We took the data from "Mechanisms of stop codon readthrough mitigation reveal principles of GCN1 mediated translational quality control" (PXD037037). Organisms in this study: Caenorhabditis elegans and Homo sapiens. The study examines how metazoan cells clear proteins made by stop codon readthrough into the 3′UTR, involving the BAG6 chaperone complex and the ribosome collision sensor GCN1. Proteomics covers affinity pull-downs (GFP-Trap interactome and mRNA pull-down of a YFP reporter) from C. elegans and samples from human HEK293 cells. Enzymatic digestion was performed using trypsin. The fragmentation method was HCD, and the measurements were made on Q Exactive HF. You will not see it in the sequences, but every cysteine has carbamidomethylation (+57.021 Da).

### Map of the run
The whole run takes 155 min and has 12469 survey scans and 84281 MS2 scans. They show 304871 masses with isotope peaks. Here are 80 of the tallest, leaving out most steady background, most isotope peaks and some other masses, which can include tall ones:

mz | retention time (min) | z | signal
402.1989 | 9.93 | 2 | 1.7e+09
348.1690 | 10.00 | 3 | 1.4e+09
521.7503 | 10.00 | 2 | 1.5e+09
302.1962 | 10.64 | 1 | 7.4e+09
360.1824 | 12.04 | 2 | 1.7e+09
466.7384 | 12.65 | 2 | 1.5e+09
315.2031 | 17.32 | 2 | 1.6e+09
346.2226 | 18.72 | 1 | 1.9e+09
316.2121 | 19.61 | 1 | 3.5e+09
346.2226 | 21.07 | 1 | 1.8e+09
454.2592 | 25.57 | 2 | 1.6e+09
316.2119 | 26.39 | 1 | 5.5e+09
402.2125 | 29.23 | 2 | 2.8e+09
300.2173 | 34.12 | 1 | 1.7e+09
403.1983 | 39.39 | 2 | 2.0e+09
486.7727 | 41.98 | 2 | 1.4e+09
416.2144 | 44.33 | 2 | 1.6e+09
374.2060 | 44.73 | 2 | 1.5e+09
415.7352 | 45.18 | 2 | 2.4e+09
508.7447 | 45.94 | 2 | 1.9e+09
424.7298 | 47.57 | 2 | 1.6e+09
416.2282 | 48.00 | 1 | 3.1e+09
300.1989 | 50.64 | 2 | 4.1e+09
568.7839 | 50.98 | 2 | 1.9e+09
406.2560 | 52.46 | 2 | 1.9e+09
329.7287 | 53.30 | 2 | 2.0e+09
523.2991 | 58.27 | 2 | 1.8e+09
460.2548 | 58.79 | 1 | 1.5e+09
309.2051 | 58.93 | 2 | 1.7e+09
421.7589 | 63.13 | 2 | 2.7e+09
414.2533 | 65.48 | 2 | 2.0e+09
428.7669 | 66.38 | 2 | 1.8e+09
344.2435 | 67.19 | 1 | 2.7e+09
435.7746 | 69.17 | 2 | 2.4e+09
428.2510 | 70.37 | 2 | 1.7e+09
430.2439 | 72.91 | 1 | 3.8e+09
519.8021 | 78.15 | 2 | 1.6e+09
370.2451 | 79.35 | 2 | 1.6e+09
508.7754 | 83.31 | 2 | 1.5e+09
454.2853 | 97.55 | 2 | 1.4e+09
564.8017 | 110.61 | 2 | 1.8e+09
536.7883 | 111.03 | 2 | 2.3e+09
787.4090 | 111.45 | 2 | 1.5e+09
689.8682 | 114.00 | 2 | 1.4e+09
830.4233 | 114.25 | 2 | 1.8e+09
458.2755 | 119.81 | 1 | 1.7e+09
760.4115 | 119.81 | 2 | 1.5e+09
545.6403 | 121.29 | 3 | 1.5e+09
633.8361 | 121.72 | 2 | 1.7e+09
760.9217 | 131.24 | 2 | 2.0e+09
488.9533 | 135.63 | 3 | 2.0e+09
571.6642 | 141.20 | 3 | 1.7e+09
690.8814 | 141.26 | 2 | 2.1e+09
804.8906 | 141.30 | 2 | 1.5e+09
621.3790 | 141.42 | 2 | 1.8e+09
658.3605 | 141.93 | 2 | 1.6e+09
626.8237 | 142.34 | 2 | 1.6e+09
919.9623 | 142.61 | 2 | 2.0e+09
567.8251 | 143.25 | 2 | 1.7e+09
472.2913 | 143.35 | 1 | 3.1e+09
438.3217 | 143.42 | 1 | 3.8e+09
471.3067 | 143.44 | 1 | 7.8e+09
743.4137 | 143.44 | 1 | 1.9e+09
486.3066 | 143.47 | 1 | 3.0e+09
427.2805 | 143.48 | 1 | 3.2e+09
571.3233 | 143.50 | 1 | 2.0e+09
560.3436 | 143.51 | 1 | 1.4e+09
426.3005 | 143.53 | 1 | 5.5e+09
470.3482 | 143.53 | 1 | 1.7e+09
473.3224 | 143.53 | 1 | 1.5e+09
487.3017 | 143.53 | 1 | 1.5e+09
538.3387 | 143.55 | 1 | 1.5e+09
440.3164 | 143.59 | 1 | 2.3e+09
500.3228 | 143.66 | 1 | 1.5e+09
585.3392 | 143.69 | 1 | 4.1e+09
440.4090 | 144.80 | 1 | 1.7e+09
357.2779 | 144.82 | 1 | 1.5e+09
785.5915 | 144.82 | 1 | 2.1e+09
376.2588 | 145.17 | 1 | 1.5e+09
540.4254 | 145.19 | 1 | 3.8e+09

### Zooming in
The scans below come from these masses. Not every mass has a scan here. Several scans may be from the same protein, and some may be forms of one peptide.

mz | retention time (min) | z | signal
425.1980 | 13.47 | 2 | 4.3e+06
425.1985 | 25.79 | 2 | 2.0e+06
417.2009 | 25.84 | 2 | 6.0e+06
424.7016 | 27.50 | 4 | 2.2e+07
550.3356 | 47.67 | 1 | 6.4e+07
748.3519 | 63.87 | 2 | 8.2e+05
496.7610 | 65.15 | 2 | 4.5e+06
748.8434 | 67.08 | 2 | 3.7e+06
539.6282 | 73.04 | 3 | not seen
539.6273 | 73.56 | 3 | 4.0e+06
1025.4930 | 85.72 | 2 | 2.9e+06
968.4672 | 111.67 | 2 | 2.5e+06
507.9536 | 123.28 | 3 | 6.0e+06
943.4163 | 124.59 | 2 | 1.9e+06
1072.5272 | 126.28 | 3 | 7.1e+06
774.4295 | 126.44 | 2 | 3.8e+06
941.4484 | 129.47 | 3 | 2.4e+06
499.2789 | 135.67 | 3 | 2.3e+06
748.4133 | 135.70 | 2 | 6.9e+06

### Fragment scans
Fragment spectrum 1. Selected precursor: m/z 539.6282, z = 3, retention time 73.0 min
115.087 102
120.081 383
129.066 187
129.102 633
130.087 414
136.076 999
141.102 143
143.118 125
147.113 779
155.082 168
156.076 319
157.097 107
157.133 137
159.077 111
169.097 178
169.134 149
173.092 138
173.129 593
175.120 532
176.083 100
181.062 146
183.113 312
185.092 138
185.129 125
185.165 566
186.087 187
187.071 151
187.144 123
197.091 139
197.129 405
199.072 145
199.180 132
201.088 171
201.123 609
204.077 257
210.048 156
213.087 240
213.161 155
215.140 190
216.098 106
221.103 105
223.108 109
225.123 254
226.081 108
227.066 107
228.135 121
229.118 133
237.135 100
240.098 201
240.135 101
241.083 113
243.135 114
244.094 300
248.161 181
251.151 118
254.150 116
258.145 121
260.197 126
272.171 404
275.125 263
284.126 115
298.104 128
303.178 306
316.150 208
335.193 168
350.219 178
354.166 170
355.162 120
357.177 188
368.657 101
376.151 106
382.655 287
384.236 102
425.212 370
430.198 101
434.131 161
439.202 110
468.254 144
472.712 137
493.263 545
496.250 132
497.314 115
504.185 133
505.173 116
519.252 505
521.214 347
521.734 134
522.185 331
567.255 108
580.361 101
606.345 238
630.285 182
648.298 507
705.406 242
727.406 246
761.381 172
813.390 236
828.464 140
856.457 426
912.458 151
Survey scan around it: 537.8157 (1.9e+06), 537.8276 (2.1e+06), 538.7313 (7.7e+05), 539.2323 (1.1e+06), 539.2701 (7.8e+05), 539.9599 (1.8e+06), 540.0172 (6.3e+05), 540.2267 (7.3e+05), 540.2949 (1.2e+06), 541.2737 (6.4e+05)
What it could be: {"LVHYQDGVVISASTK": "99%"}
Marked peaks: 147.113: y1 | 248.161: y2 | 335.193: y3 | 493.263: y5 | 606.345: y6 | 213.161: b2 | 350.219: b3 | 813.390: b7 | 912.458: b8 | 129.102: y1-H2O | 130.087: y1-NH3 | 185.165: a2 | 136.076: immonium Y
Likely also present: IRNLTEELESEQR/3 at m/z 539.61, with 175.120: y1 | 303.178: y2 | 384.236: b3 | 519.252: y4 | 648.298: y5 | 727.406: b6 | 761.381: y6 | 856.457: b7

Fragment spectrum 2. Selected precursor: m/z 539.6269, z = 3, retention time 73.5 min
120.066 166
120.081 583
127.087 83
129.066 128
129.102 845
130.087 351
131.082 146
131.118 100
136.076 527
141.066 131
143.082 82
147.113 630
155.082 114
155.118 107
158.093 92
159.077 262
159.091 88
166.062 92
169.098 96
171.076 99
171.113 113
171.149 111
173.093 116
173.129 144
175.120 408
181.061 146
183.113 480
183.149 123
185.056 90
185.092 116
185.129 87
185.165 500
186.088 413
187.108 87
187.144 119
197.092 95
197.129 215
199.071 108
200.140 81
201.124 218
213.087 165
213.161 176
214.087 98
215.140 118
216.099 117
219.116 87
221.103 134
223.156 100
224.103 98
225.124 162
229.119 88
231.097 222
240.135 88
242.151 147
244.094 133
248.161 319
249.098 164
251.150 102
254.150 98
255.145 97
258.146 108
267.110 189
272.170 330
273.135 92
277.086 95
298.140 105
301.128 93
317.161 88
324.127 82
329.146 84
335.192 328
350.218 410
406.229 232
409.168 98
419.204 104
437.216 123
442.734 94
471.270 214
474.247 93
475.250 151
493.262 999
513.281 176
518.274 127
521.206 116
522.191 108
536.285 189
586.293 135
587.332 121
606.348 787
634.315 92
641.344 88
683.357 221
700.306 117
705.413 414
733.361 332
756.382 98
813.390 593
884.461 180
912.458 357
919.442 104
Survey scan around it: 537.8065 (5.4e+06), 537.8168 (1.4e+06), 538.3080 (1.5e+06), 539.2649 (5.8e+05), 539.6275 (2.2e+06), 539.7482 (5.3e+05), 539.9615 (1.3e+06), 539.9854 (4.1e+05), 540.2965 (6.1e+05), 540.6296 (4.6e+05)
The same precursor as scan 1 and at about the same time. Recurring here: that scan's b3, b7, b8, y1, y2, y3, y5 and y6.
What it could be: {"LVHYQDGVVISASTK": "99%"}
Marked peaks: 147.113: y1 | 248.161: y2 | 335.192: y3 | 406.229: y4 | 493.262: y5 | 606.348: y6 | 705.413: y7 | 213.161: b2 | 350.218: b3 | 513.281: b4 | 641.344: b5 | 813.390: b7 | 912.458: b8 | 129.102: y1-H2O | 130.087: y1-NH3 | 475.250: y5-H2O | 185.165: a2 | 884.461: a8 | 136.076: immonium Y

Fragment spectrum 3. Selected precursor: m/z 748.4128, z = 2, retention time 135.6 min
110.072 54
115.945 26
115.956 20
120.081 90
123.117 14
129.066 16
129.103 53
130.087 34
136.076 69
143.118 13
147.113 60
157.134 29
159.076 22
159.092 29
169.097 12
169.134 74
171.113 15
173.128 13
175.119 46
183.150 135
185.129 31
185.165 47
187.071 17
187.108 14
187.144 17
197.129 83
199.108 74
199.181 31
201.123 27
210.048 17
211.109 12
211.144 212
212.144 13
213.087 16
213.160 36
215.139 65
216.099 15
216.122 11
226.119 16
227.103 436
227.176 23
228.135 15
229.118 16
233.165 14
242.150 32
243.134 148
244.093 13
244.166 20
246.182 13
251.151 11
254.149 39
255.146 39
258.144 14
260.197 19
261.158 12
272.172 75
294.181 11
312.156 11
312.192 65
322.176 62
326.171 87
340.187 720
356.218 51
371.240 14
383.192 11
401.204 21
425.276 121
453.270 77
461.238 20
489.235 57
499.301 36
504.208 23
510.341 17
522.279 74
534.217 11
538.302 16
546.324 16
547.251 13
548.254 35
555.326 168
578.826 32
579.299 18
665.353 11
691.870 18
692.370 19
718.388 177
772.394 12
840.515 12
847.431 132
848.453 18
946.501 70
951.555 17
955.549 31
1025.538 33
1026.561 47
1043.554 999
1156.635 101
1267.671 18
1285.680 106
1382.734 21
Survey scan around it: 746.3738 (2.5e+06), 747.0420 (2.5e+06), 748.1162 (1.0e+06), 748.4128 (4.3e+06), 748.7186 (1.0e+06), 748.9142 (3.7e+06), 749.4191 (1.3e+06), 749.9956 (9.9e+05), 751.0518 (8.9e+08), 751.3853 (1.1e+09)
What it could be: {"LPELPVEYPSVPR": "99%"}
Marked peaks: 175.119: y1 | 272.172: y2 | 371.240: y3 | 555.326: y5 | 718.388: y6 | 847.431: y7 | 946.501: y8 | 1043.554: y9 | 522.279: y9++ | 1156.635: y10 | 578.826: y10++ | 1285.680: y11 | 1382.734: y12 | 691.870: y12++ | 211.144: b2 | 340.187: b3 | 453.270: b4 | 255.146: y2-NH3 | 538.302: y5-NH3 | 1025.538: y9-H2O | 1267.671: y11-H2O | 322.176: b3-H2O | 183.150: a2 | 312.192: a3 | 425.276: a4 | 169.097: SV-H2O internal | 169.134: PV-CO internal | 187.108: SV internal | 197.129: PV internal | 199.108: PE-CO internal | 201.123: VE-CO internal | 211.109: VE-H2O internal | 215.139: EL-CO internal | 227.103: PE internal | 229.118: VE internal | 243.134: EL internal | 326.171: PVE internal | 489.235: PVEY internal | 665.353: PELPVE internal | 136.076: immonium Y | 692.370: y12++ isotope

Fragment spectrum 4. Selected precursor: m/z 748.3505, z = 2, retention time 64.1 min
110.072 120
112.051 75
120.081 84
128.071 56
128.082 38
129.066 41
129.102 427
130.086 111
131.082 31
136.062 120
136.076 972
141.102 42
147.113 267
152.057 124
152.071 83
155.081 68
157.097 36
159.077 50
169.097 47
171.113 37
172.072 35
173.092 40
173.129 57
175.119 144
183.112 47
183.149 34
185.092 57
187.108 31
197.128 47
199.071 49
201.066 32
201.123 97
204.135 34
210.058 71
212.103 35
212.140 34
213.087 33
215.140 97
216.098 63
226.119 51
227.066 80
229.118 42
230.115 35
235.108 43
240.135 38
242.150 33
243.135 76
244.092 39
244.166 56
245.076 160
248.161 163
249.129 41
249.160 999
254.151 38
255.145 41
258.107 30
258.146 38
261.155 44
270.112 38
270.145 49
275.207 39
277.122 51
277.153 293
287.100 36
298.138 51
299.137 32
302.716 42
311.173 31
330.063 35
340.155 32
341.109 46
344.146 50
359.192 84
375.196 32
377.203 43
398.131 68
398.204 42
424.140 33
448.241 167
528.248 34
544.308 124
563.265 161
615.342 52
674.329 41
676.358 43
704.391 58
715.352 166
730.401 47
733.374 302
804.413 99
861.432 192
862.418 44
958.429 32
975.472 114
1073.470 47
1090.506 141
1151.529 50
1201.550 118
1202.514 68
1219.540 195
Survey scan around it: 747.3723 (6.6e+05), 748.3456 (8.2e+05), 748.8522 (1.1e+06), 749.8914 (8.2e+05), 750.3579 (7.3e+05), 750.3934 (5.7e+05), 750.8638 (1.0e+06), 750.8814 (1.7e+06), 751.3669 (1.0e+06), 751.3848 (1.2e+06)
What it could be: {"YLEDNGAGLDAETK": "99%"}
Marked peaks: 147.113: y1 | 248.161: y2 | 377.203: y3 | 448.241: y4 | 563.265: y5 | 676.358: y6 | 733.374: y7 | 804.413: y8 | 861.432: y9 | 975.472: y10 | 1090.506: y11 | 1219.540: y12 | 277.153: b2 | 129.102: y1-H2O | 130.086: y1-NH3 | 359.192: y3-H2O | 715.352: y7-H2O | 958.429: y10-NH3 | 1073.470: y11-NH3 | 1201.550: y12-H2O | 1202.514: y12-NH3 | 249.160: a2 | 129.066: GA internal | 171.113: GL internal | 172.072: NG internal | 201.123: LD-CO internal | 215.140: LE-CO internal | 227.066: ED-H2O internal | 229.118: LD internal | 242.150: AGL internal | 243.135: LE internal | 245.076: ED internal | 287.100: DNG internal | 136.076: immonium Y

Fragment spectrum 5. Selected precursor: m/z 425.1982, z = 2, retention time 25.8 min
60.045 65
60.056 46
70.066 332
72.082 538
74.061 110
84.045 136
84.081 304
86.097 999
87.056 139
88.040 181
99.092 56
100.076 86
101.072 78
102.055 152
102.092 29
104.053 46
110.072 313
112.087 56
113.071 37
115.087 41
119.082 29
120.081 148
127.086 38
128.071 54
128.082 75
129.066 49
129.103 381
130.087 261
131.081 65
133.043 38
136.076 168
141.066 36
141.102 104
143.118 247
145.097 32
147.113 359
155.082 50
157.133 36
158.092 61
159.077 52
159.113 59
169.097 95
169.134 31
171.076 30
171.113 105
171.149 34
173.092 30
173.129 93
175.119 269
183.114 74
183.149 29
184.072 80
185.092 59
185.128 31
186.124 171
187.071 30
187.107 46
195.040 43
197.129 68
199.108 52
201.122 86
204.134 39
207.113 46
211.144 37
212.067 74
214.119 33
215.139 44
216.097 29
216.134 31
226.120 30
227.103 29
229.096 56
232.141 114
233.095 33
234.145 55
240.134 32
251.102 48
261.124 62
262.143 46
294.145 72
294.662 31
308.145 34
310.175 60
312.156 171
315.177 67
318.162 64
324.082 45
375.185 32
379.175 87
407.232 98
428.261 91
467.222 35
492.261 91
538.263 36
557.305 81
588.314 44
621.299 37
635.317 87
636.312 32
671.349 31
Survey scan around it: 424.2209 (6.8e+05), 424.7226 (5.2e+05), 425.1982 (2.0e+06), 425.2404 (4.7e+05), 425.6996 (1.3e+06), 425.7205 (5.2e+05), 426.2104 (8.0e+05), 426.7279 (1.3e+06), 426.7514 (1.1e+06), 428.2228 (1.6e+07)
What it could be: {"NNELM[+15.9949]GR": "98%"}
Marked peaks: 175.119: y1 | 232.141: y2 | 379.175: y3 | 492.261: y4 | 621.299: y5 | 229.096: b2 | 158.092: y1-NH3 | 315.177: y3-CH4SO | 428.261: y4-CH4SO | 557.305: y5-CH4SO | 671.349: y6-CH4SO | 212.067: b2-NH3 | 87.056: a1 | 84.045: immonium E-H2O | 86.097: immonium L/I | 102.055: immonium E | 104.053: immonium M | 112.087: immonium R-NH3

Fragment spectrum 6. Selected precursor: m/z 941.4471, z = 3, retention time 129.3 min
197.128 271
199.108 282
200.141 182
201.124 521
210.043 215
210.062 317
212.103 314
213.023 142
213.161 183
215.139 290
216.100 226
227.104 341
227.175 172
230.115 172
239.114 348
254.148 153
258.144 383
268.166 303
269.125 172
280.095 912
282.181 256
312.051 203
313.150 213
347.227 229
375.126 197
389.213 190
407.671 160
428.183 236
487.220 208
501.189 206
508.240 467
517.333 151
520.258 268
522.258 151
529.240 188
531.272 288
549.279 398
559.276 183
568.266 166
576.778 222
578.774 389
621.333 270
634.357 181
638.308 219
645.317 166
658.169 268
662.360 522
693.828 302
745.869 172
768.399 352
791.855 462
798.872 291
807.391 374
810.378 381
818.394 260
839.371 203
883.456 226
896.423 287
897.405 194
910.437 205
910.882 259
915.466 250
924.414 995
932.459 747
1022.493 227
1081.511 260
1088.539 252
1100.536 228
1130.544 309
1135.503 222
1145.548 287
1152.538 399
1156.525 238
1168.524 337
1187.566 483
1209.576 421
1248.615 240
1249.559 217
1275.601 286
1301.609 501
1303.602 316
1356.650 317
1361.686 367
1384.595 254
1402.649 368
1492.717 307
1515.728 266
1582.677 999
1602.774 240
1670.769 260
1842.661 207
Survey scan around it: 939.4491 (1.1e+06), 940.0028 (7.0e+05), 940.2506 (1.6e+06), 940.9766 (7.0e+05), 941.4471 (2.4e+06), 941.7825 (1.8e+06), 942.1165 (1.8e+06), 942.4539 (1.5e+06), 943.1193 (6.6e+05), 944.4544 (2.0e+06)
What it could be: no peptide assigned

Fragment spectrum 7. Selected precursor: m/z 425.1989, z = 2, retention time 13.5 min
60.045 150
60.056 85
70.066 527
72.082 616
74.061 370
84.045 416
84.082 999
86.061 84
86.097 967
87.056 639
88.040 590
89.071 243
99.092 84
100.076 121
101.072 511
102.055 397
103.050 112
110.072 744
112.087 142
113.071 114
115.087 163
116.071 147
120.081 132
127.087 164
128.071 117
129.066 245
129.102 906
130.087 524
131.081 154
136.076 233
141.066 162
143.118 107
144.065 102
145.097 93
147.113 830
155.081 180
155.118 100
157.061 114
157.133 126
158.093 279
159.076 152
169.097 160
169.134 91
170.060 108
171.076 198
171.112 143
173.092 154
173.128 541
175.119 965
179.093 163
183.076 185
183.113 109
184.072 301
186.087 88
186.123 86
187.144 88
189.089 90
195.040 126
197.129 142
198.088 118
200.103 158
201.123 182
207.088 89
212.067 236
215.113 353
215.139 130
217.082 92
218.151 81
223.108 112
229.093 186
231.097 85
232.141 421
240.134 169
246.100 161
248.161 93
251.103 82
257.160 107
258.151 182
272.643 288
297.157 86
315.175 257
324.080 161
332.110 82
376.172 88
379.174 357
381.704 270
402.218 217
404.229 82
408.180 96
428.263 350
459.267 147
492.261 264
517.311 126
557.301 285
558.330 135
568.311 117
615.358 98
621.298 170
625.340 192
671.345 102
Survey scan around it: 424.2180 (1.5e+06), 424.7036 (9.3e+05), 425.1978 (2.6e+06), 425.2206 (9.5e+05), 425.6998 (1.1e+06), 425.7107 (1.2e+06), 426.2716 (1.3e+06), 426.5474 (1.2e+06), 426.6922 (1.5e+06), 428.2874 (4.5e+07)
The same precursor as scan 5, but 12 min earlier. Recurring here: scan 5's b2, y1, y2, y3, y4 and y5.
What it could be: {"NNELM[+15.9949]GR": "99%"}
Marked peaks: 175.119: y1 | 232.141: y2 | 379.174: y3 | 492.261: y4 | 621.298: y5 | 229.093: b2 | 158.093: y1-NH3 | 215.113: y2-NH3 | 315.175: y3-CH4SO | 428.263: y4-CH4SO | 557.301: y5-CH4SO | 671.345: y6-CH4SO | 212.067: b2-NH3 | 87.056: a1 | 84.045: immonium E-H2O | 86.097: immonium L/I | 102.055: immonium E | 112.087: immonium R-NH3

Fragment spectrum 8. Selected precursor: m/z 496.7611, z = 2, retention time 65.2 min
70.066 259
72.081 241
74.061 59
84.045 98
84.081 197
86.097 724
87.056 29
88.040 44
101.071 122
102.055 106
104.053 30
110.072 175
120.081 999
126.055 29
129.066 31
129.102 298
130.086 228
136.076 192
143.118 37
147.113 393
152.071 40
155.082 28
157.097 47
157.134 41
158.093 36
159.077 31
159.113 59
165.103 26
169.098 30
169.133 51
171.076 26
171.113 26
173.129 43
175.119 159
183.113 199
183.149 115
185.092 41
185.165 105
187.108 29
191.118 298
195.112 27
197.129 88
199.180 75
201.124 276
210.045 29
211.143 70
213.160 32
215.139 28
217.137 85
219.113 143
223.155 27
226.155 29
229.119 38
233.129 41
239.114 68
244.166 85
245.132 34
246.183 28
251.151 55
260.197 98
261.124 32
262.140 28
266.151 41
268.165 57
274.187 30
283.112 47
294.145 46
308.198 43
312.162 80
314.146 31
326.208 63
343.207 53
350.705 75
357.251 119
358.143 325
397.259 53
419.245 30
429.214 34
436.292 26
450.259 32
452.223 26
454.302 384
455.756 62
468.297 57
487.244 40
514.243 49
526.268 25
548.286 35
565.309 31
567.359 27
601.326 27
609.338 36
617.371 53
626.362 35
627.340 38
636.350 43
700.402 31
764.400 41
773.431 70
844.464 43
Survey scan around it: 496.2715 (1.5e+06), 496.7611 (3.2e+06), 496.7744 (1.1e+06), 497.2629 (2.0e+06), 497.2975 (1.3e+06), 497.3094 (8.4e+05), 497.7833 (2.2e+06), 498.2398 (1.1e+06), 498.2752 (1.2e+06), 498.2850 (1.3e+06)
What it could be: {"EVM[+15.9949]YPPLK": "99%"}
Marked peaks: 147.113: y1 | 260.197: y2 | 357.251: y3 | 454.302: y4 | 617.371: y5 | 764.400: y6 | 229.119: b2 | 129.102: y1-H2O | 130.086: y1-NH3 | 436.292: y4-H2O | 700.402: y6-CH4SO | 358.143: b3-H2O | 102.055: a1 | 201.124: a2 | 308.198: PPL internal | 70.066: immonium P | 72.081: immonium V | 84.045: immonium E-H2O | 84.081: immonium K-NH3 | 86.097: immonium L/I | 104.053: immonium M | 136.076: immonium Y

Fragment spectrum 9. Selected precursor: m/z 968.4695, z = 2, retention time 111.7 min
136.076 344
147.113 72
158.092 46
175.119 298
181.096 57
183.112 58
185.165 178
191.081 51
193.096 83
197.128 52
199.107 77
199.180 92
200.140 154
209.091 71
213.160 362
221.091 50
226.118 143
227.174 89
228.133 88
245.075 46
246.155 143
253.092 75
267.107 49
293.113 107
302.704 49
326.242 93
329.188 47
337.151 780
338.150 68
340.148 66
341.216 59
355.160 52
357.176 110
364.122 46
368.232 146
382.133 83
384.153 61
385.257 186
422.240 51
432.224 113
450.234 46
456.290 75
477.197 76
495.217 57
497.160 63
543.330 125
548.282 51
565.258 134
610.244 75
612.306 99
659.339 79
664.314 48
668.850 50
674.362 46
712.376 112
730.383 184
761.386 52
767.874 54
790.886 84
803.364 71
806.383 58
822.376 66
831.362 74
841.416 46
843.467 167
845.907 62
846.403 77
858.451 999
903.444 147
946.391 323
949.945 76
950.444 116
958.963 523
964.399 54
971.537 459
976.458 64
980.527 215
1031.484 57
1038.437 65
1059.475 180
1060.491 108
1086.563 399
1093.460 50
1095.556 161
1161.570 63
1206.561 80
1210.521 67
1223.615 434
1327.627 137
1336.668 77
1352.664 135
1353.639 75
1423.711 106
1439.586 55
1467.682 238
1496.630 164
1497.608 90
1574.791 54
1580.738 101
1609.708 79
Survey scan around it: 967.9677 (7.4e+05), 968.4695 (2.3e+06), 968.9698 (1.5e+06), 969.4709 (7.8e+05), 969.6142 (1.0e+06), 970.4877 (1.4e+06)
What it could be: {"GYYESLQDHLANIGEAR": "99%"}
Marked peaks: 175.119: y1 | 246.155: y2 | 432.224: y4 | 659.339: y6 | 730.383: y7 | 843.467: y8 | 422.240: y8++ | 980.527: y9 | 1095.556: y10 | 548.282: y10++ | 1223.615: y11 | 612.306: y11++ | 668.850: y12++ | 1423.711: y13 | 712.376: y13++ | 221.091: b2 | 384.153: b3 | 1093.460: b9 | 1206.561: b10 | 158.092: y1-NH3 | 767.874: y14-H2O++ | 193.096: a2 | 357.176: LQD internal | 136.076: immonium Y

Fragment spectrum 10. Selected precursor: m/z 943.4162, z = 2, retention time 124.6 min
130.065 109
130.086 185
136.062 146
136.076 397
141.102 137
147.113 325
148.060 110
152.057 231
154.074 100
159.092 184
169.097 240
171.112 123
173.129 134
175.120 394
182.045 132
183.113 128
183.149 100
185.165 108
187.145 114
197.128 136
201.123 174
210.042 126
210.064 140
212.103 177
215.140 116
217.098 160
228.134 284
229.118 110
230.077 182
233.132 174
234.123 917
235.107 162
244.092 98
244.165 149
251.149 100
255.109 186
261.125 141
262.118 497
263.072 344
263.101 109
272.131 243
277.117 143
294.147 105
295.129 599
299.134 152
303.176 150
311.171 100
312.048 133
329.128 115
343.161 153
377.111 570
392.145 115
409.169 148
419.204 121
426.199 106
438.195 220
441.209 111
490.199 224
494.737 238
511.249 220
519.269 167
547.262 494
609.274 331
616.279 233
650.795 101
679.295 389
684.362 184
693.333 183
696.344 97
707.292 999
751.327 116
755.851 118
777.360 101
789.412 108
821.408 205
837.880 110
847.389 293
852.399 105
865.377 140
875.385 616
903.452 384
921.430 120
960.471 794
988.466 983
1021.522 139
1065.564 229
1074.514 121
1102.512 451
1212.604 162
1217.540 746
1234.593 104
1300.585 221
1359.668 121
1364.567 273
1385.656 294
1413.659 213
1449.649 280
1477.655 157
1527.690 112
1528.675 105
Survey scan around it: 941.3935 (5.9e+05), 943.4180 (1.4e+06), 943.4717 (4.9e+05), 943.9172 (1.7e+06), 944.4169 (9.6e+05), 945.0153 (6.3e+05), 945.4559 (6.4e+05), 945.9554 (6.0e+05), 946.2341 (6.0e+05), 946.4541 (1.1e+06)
What it could be: {"DRFQCPAINDM[+15.9949]INFE": "99%"}
Marked peaks: 148.060: y1 | 295.129: y2 | 409.169: y3 | 419.204: b3 | 547.262: b4 | 707.292: b5 | 875.385: b7 | 438.195: b7++ | 988.466: b8 | 494.737: b8++ | 1102.512: b9 | 1217.540: b10 | 609.274: b10++ | 1364.567: b11 | 1477.655: b12 | 277.117: y2-H2O | 392.145: y3-NH3 | 255.109: b2-NH3 | 1413.659: b12-CH4SO | 1527.690: b13-CH4SO | 519.269: a4 | 679.295: a5 | 847.389: a7 | 960.471: a8 | 1074.514: a9 | 329.128: CPA internal | 343.161: IND internal | 377.111: NDM[+15.9949] internal | 490.199: INDM[+15.9949] internal | 511.249: PAIND internal

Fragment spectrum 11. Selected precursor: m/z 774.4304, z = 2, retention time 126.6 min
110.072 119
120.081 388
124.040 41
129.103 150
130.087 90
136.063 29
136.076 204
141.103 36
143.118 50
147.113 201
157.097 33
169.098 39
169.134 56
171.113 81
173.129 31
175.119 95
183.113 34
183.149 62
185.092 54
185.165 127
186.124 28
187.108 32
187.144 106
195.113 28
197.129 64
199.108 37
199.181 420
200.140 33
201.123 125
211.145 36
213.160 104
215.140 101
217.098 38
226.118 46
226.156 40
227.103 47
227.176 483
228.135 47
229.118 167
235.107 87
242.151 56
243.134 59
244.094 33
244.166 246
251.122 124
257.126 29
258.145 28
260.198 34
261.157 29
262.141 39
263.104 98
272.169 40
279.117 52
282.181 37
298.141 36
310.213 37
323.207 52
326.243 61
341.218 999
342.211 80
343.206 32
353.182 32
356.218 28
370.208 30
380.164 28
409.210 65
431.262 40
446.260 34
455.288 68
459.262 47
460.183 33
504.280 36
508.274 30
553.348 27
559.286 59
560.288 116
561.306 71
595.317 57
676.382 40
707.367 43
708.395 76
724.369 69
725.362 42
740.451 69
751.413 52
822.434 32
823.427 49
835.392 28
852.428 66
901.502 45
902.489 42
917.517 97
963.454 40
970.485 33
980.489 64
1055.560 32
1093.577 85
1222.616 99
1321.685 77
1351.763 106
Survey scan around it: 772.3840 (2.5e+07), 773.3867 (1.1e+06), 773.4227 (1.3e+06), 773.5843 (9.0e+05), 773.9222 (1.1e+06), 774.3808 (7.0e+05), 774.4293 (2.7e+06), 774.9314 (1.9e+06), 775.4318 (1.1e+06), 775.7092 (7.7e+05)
What it could be: {"LLVELQQYGYPPK": "99%"}
Marked peaks: 147.113: y1 | 244.166: y2 | 341.218: y3 | 504.280: y4 | 561.306: y5 | 724.369: y6 | 852.428: y7 | 980.489: y8 | 1093.577: y9 | 1222.616: y10 | 1321.685: y11 | 227.176: b2 | 326.243: b3 | 455.288: b4 | 129.103: y1-H2O | 130.087: y1-NH3 | 226.156: y2-H2O | 323.207: y3-H2O | 835.392: y7-NH3 | 963.454: y8-NH3 | 199.181: a2 | 185.165: LV-CO internal | 195.113: PP internal | 201.123: VE-CO internal | 213.160: LV internal | 215.140: EL-CO internal | 229.118: VE internal | 242.151: LQ internal | 243.134: EL internal | 257.126: QQ internal | 370.208: LQQ internal | 136.076: immonium Y

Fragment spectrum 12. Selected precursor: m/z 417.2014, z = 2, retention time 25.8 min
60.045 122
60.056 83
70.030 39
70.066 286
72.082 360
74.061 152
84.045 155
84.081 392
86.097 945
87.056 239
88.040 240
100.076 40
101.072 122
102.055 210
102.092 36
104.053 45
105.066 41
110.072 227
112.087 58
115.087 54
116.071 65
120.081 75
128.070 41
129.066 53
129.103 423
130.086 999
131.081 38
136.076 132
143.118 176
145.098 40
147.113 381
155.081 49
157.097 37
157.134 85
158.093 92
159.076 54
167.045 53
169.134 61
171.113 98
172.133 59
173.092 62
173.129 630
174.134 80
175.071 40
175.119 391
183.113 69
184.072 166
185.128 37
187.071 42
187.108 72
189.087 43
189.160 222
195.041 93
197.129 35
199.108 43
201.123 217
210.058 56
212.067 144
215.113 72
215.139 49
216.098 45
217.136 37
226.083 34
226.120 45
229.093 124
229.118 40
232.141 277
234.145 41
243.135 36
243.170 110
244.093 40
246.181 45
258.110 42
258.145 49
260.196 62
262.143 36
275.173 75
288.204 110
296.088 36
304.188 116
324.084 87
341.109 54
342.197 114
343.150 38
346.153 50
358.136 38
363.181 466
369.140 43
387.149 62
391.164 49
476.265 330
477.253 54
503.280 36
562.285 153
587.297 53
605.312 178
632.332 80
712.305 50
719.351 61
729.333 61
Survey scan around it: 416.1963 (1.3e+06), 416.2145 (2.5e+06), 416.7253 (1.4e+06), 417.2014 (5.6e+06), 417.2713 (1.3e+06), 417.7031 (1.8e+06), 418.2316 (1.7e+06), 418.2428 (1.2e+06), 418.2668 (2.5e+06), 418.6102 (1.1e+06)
Compared with scan 5, the neutral mass is about 15.99 Da lighter. The peaks in common include scan 5's b2, y1 and y2. Moved by the same mass: that scan's y3 to 363.181, y4 to 476.265, y5 to 605.312.
What it could be: {"NNELMGR": "99%"}
Marked peaks: 175.119: y1 | 232.141: y2 | 363.181: y3 | 476.265: y4 | 605.312: y5 | 719.351: y6 | 229.093: b2 | 358.136: b3 | 158.093: y1-NH3 | 215.113: y2-NH3 | 346.153: y3-NH3 | 587.297: y5-H2O | 212.067: b2-NH3 | 341.109: b3-NH3 | 87.056: a1 | 84.045: immonium E-H2O | 86.097: immonium L/I | 102.055: immonium E | 104.053: immonium M | 112.087: immonium R-NH3

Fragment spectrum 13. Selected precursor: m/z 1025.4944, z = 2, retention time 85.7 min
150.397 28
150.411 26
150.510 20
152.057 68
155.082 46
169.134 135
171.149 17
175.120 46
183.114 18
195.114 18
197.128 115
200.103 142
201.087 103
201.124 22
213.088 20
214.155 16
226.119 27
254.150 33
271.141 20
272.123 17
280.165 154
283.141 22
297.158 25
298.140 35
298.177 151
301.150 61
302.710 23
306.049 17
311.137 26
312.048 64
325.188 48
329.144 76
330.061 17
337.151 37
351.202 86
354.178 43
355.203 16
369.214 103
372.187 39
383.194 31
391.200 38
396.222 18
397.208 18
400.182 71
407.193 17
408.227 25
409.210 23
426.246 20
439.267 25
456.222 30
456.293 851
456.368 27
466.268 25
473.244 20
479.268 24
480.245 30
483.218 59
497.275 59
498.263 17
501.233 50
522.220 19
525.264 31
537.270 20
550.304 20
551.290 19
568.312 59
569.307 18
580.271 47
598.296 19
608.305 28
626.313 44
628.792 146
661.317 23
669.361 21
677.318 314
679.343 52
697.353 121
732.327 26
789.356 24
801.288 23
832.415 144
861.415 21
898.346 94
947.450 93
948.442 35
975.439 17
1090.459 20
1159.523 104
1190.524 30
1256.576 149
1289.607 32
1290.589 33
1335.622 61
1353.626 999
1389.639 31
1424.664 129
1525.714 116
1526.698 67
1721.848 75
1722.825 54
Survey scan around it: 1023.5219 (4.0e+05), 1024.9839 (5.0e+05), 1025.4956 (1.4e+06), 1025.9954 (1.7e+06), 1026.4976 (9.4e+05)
What it could be: {"GAAEPVTAPPPDDSSSDPLAR": "99%"}
Marked peaks: 175.120: y1 | 456.293: y4 | 832.415: y8 | 947.450: y9 | 1159.523: y11 | 580.271: y11++ | 1256.576: y12 | 628.792: y12++ | 1353.626: y13 | 677.318: y13++ | 1424.664: y14 | 1525.714: y15 | 1721.848: y17 | 861.415: y17++ | 200.103: b3 | 329.144: b4 | 525.264: b6 | 626.313: b7 | 697.353: b8 | 439.267: y4-NH3 | 1335.622: y13-H2O | 311.137: b4-H2O | 608.305: b7-H2O | 679.343: b8-H2O | 301.150: a4 | 497.275: a6 | 669.361: a8 | 169.134: PV-CO internal | 183.114: VT-H2O internal | 195.114: PP internal | 197.128: PV internal | 201.087: AE internal | 201.124: VT internal | 213.088: PD internal | 272.123: AAE internal | 280.165: PVT-H2O internal | 298.140: AEP internal | 298.177: PVT internal | 369.214: PVTA internal | 397.208: AEPV internal | 407.193: PPPD internal | 466.268: PVTAP internal | 522.220: PPPDD internal

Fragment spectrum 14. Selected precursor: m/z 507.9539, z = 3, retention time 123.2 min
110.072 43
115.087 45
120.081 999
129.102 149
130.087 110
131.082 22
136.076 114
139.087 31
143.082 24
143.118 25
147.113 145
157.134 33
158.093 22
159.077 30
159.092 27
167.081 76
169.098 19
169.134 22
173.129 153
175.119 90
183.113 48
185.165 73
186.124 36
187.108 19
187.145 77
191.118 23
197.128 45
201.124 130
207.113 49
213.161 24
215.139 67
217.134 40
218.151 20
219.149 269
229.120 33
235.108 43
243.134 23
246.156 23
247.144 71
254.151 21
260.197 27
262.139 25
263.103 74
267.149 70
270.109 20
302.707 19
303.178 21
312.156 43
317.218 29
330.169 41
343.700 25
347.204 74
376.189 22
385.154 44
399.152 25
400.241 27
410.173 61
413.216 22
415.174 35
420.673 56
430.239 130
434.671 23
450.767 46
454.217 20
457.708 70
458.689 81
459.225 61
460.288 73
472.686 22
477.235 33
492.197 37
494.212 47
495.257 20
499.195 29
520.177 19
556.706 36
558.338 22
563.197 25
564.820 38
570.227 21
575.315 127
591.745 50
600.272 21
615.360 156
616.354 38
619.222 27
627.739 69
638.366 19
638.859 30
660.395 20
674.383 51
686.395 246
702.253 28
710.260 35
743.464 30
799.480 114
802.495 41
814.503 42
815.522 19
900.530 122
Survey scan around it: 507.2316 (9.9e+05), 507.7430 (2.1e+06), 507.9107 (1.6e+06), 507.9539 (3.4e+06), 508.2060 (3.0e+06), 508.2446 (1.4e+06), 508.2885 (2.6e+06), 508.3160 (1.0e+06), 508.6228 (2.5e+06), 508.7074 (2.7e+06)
What it could be: {"VFFDITIAGKPTGR": "99%"}
Marked peaks: 175.119: y1 | 430.239: y4 | 558.338: y5 | 615.360: y6 | 686.395: y7 | 343.700: y7++ | 799.480: y8 | 400.241: y8++ | 900.530: y9 | 450.767: y9++ | 564.820: y11++ | 638.366: y12++ | 247.144: b2 | 158.093: y1-NH3 | 413.216: y4-NH3 | 207.113: y4-NH3++ | 219.149: a2 | 312.156: DIT-H2O internal | 330.169: DIT internal | 376.189: FDI internal | 410.173: FFD internal | 477.235: FDIT internal | 120.081: immonium F

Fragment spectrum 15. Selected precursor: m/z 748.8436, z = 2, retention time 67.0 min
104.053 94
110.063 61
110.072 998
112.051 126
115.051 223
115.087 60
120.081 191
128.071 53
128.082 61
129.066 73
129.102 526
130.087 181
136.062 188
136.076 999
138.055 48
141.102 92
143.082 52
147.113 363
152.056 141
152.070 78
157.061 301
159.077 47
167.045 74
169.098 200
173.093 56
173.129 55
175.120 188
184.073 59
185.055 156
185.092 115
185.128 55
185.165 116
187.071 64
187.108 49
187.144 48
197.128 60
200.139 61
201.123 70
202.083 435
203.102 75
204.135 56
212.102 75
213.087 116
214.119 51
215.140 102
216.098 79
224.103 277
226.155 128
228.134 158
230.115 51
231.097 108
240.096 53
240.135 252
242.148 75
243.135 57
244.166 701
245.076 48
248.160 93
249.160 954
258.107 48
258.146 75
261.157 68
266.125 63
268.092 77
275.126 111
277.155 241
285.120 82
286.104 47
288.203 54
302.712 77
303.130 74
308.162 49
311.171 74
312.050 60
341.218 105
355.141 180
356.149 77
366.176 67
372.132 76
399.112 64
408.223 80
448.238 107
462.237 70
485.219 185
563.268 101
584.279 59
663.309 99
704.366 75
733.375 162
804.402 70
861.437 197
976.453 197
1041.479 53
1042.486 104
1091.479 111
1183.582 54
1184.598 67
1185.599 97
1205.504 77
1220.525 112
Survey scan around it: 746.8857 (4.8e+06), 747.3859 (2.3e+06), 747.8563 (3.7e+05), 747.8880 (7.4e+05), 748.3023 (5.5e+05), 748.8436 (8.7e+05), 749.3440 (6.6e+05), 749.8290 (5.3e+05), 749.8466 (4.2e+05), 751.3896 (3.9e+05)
Against scan 4, the neutral mass is about 0.99 Da heavier. Recurring here: scan 4's b2, y1, y2, y4, y5, y7, y8 and y9. Shifted by that mass: scan 4's y10 to 976.453, y11 to 1091.479, y12 to 1220.525.
What it could be: {"YLEDN[+0.9840]GAGLDAETK": "99%"}
Marked peaks: 147.113: y1 | 248.160: y2 | 448.238: y4 | 563.268: y5 | 733.375: y7 | 804.402: y8 | 861.437: y9 | 976.453: y10 | 1091.479: y11 | 1220.525: y12 | 277.155: b2 | 129.102: y1-H2O | 130.087: y1-NH3 | 249.160: a2 | 242.148: AGL internal | 136.076: immonium Y

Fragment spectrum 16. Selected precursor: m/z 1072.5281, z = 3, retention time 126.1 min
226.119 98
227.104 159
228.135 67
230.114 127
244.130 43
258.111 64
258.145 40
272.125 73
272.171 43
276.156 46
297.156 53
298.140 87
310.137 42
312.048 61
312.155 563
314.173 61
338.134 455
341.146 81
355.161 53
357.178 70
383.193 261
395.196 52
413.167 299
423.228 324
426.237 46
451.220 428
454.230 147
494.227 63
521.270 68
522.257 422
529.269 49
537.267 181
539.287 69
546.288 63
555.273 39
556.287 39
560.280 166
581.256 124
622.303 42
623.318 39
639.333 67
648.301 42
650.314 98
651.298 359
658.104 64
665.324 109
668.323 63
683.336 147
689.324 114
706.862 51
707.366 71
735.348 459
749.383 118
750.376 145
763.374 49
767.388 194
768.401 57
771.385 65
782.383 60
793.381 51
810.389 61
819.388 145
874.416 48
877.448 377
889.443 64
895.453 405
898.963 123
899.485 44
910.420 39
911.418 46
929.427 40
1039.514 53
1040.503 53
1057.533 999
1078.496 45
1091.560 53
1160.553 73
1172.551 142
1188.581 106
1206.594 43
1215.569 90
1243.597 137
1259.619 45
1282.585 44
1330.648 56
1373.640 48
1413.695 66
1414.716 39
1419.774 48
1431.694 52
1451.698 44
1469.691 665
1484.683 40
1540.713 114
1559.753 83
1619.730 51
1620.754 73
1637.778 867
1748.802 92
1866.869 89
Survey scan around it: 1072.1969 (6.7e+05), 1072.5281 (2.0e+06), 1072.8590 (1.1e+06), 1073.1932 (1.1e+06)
What it could be: {"QPELAEVQPVDAATQPAPEADPASIEHFEK picked at isotope +1": "99%"}
Marked peaks: 276.156: y2 | 423.228: y3 | 560.280: y4 | 689.324: y5 | 889.443: y7 | 1057.533: y9 | 529.269: y9++ | 1172.551: y10 | 1243.597: y11 | 622.303: y11++ | 1469.691: y13 | 735.348: y13++ | 1540.713: y14 | 1637.778: y15 | 819.388: y15++ | 1866.869: y17 | 1160.553: y22++ | 226.119: b2 | 355.161: b3 | 539.287: b5 | 668.323: b6 | 767.388: b7 | 895.453: b8 | 1091.560: b10 | 1206.594: b11 | 258.145: y2-H2O | 1039.514: y9-H2O | 1040.503: y9-NH3 | 1451.698: y13-H2O | 1620.754: y15-NH3 | 810.389: y15-H2O++ | 1748.802: y16-NH3 | 874.416: y16-H2O++ | 1215.569: y23-H2O++ | 338.134: b3-NH3 | 451.220: b4-NH3 | 521.270: b5-H2O | 522.257: b5-NH3 | 650.314: b6-H2O | 651.298: b6-NH3 | 749.383: b7-H2O | 750.376: b7-NH3 | 877.448: b8-H2O | 1188.581: b11-H2O | 1259.619: b12-H2O | 1330.648: b13-H2O | 1431.694: b14-H2O | 1559.753: b15-H2O | 227.104: PE internal | 228.135: VQ internal | 230.114: TQ internal | 244.130: AAT internal | 297.156: QPA internal | 298.140: APE internal | 312.155: PVD internal | 314.173: ELA internal | 357.178: EVQ internal | 383.193: PVDA internal | 413.167: PEAD internal | 454.230: EVQP internal | 555.273: PVDAAT internal | 581.256: PAPEAD internal | 639.333: PELAEV internal

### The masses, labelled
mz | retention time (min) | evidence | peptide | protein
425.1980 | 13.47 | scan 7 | NNELM[+15.9949]GR | mrpl-18
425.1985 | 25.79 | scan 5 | NNELM[+15.9949]GR | mrpl-18
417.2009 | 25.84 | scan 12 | NNELMGR | mrpl-18
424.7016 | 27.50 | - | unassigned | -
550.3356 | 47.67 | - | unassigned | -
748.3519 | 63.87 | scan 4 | YLEDNGAGLDAETK | prx-19
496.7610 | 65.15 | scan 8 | EVM[+15.9949]YPPLK | prx-19
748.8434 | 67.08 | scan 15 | YLEDN[+0.9840]GAGLDAETK | prx-19
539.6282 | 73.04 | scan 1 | LVHYQDGVVISASTK | mrpl-18
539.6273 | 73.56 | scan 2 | LVHYQDGVVISASTK | mrpl-18
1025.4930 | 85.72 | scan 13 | GAAEPVTAPPPDDSSSDPLAR | hgrs-1
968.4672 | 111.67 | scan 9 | GYYESLQDHLANIGEAR | hgrs-1
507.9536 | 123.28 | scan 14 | VFFDITIAGKPTGR | cyn-7
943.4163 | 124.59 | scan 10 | DRFQCPAINDM[+15.9949]INFE | tbh-1
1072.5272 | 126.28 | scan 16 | QPELAEVQPVDAATQPAPEADPASIEHFEK picked at isotope +1 | prx-19
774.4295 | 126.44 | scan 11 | LLVELQQYGYPPK | prx-19
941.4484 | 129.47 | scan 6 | unassigned | -
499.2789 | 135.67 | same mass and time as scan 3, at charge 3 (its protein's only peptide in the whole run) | LPELPVEYPSVPR | PKD_channel domain-containing protein (Q9XVZ7) (rests on one peptide)
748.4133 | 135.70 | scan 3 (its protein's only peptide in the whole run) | LPELPVEYPSVPR | PKD_channel domain-containing protein (Q9XVZ7) (rests on one peptide)

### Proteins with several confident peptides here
- Scans 1, 2, 5, 7 and 12: 2 peptides of Large ribosomal subunit protein uL18m (mrpl-18, P34378). These scans cover residues 16-22 and 57-71 of its 170 residues.
- Scans 4, 8, 11, 15 and 16: 4 peptides of Putative peroxisomal biogenesis factor 19 (prx-19, P34453). These scans cover residues 155-162, 171-184, 204-233 and 237-249 of its 282 residues.
- Scans 9 and 13: 2 peptides of Hepatocyte growth factor-regulated tyrosine kinase substrate (hgrs-1, Q17796). These scans cover residues 298-318 and 461-477 of its 729 residues.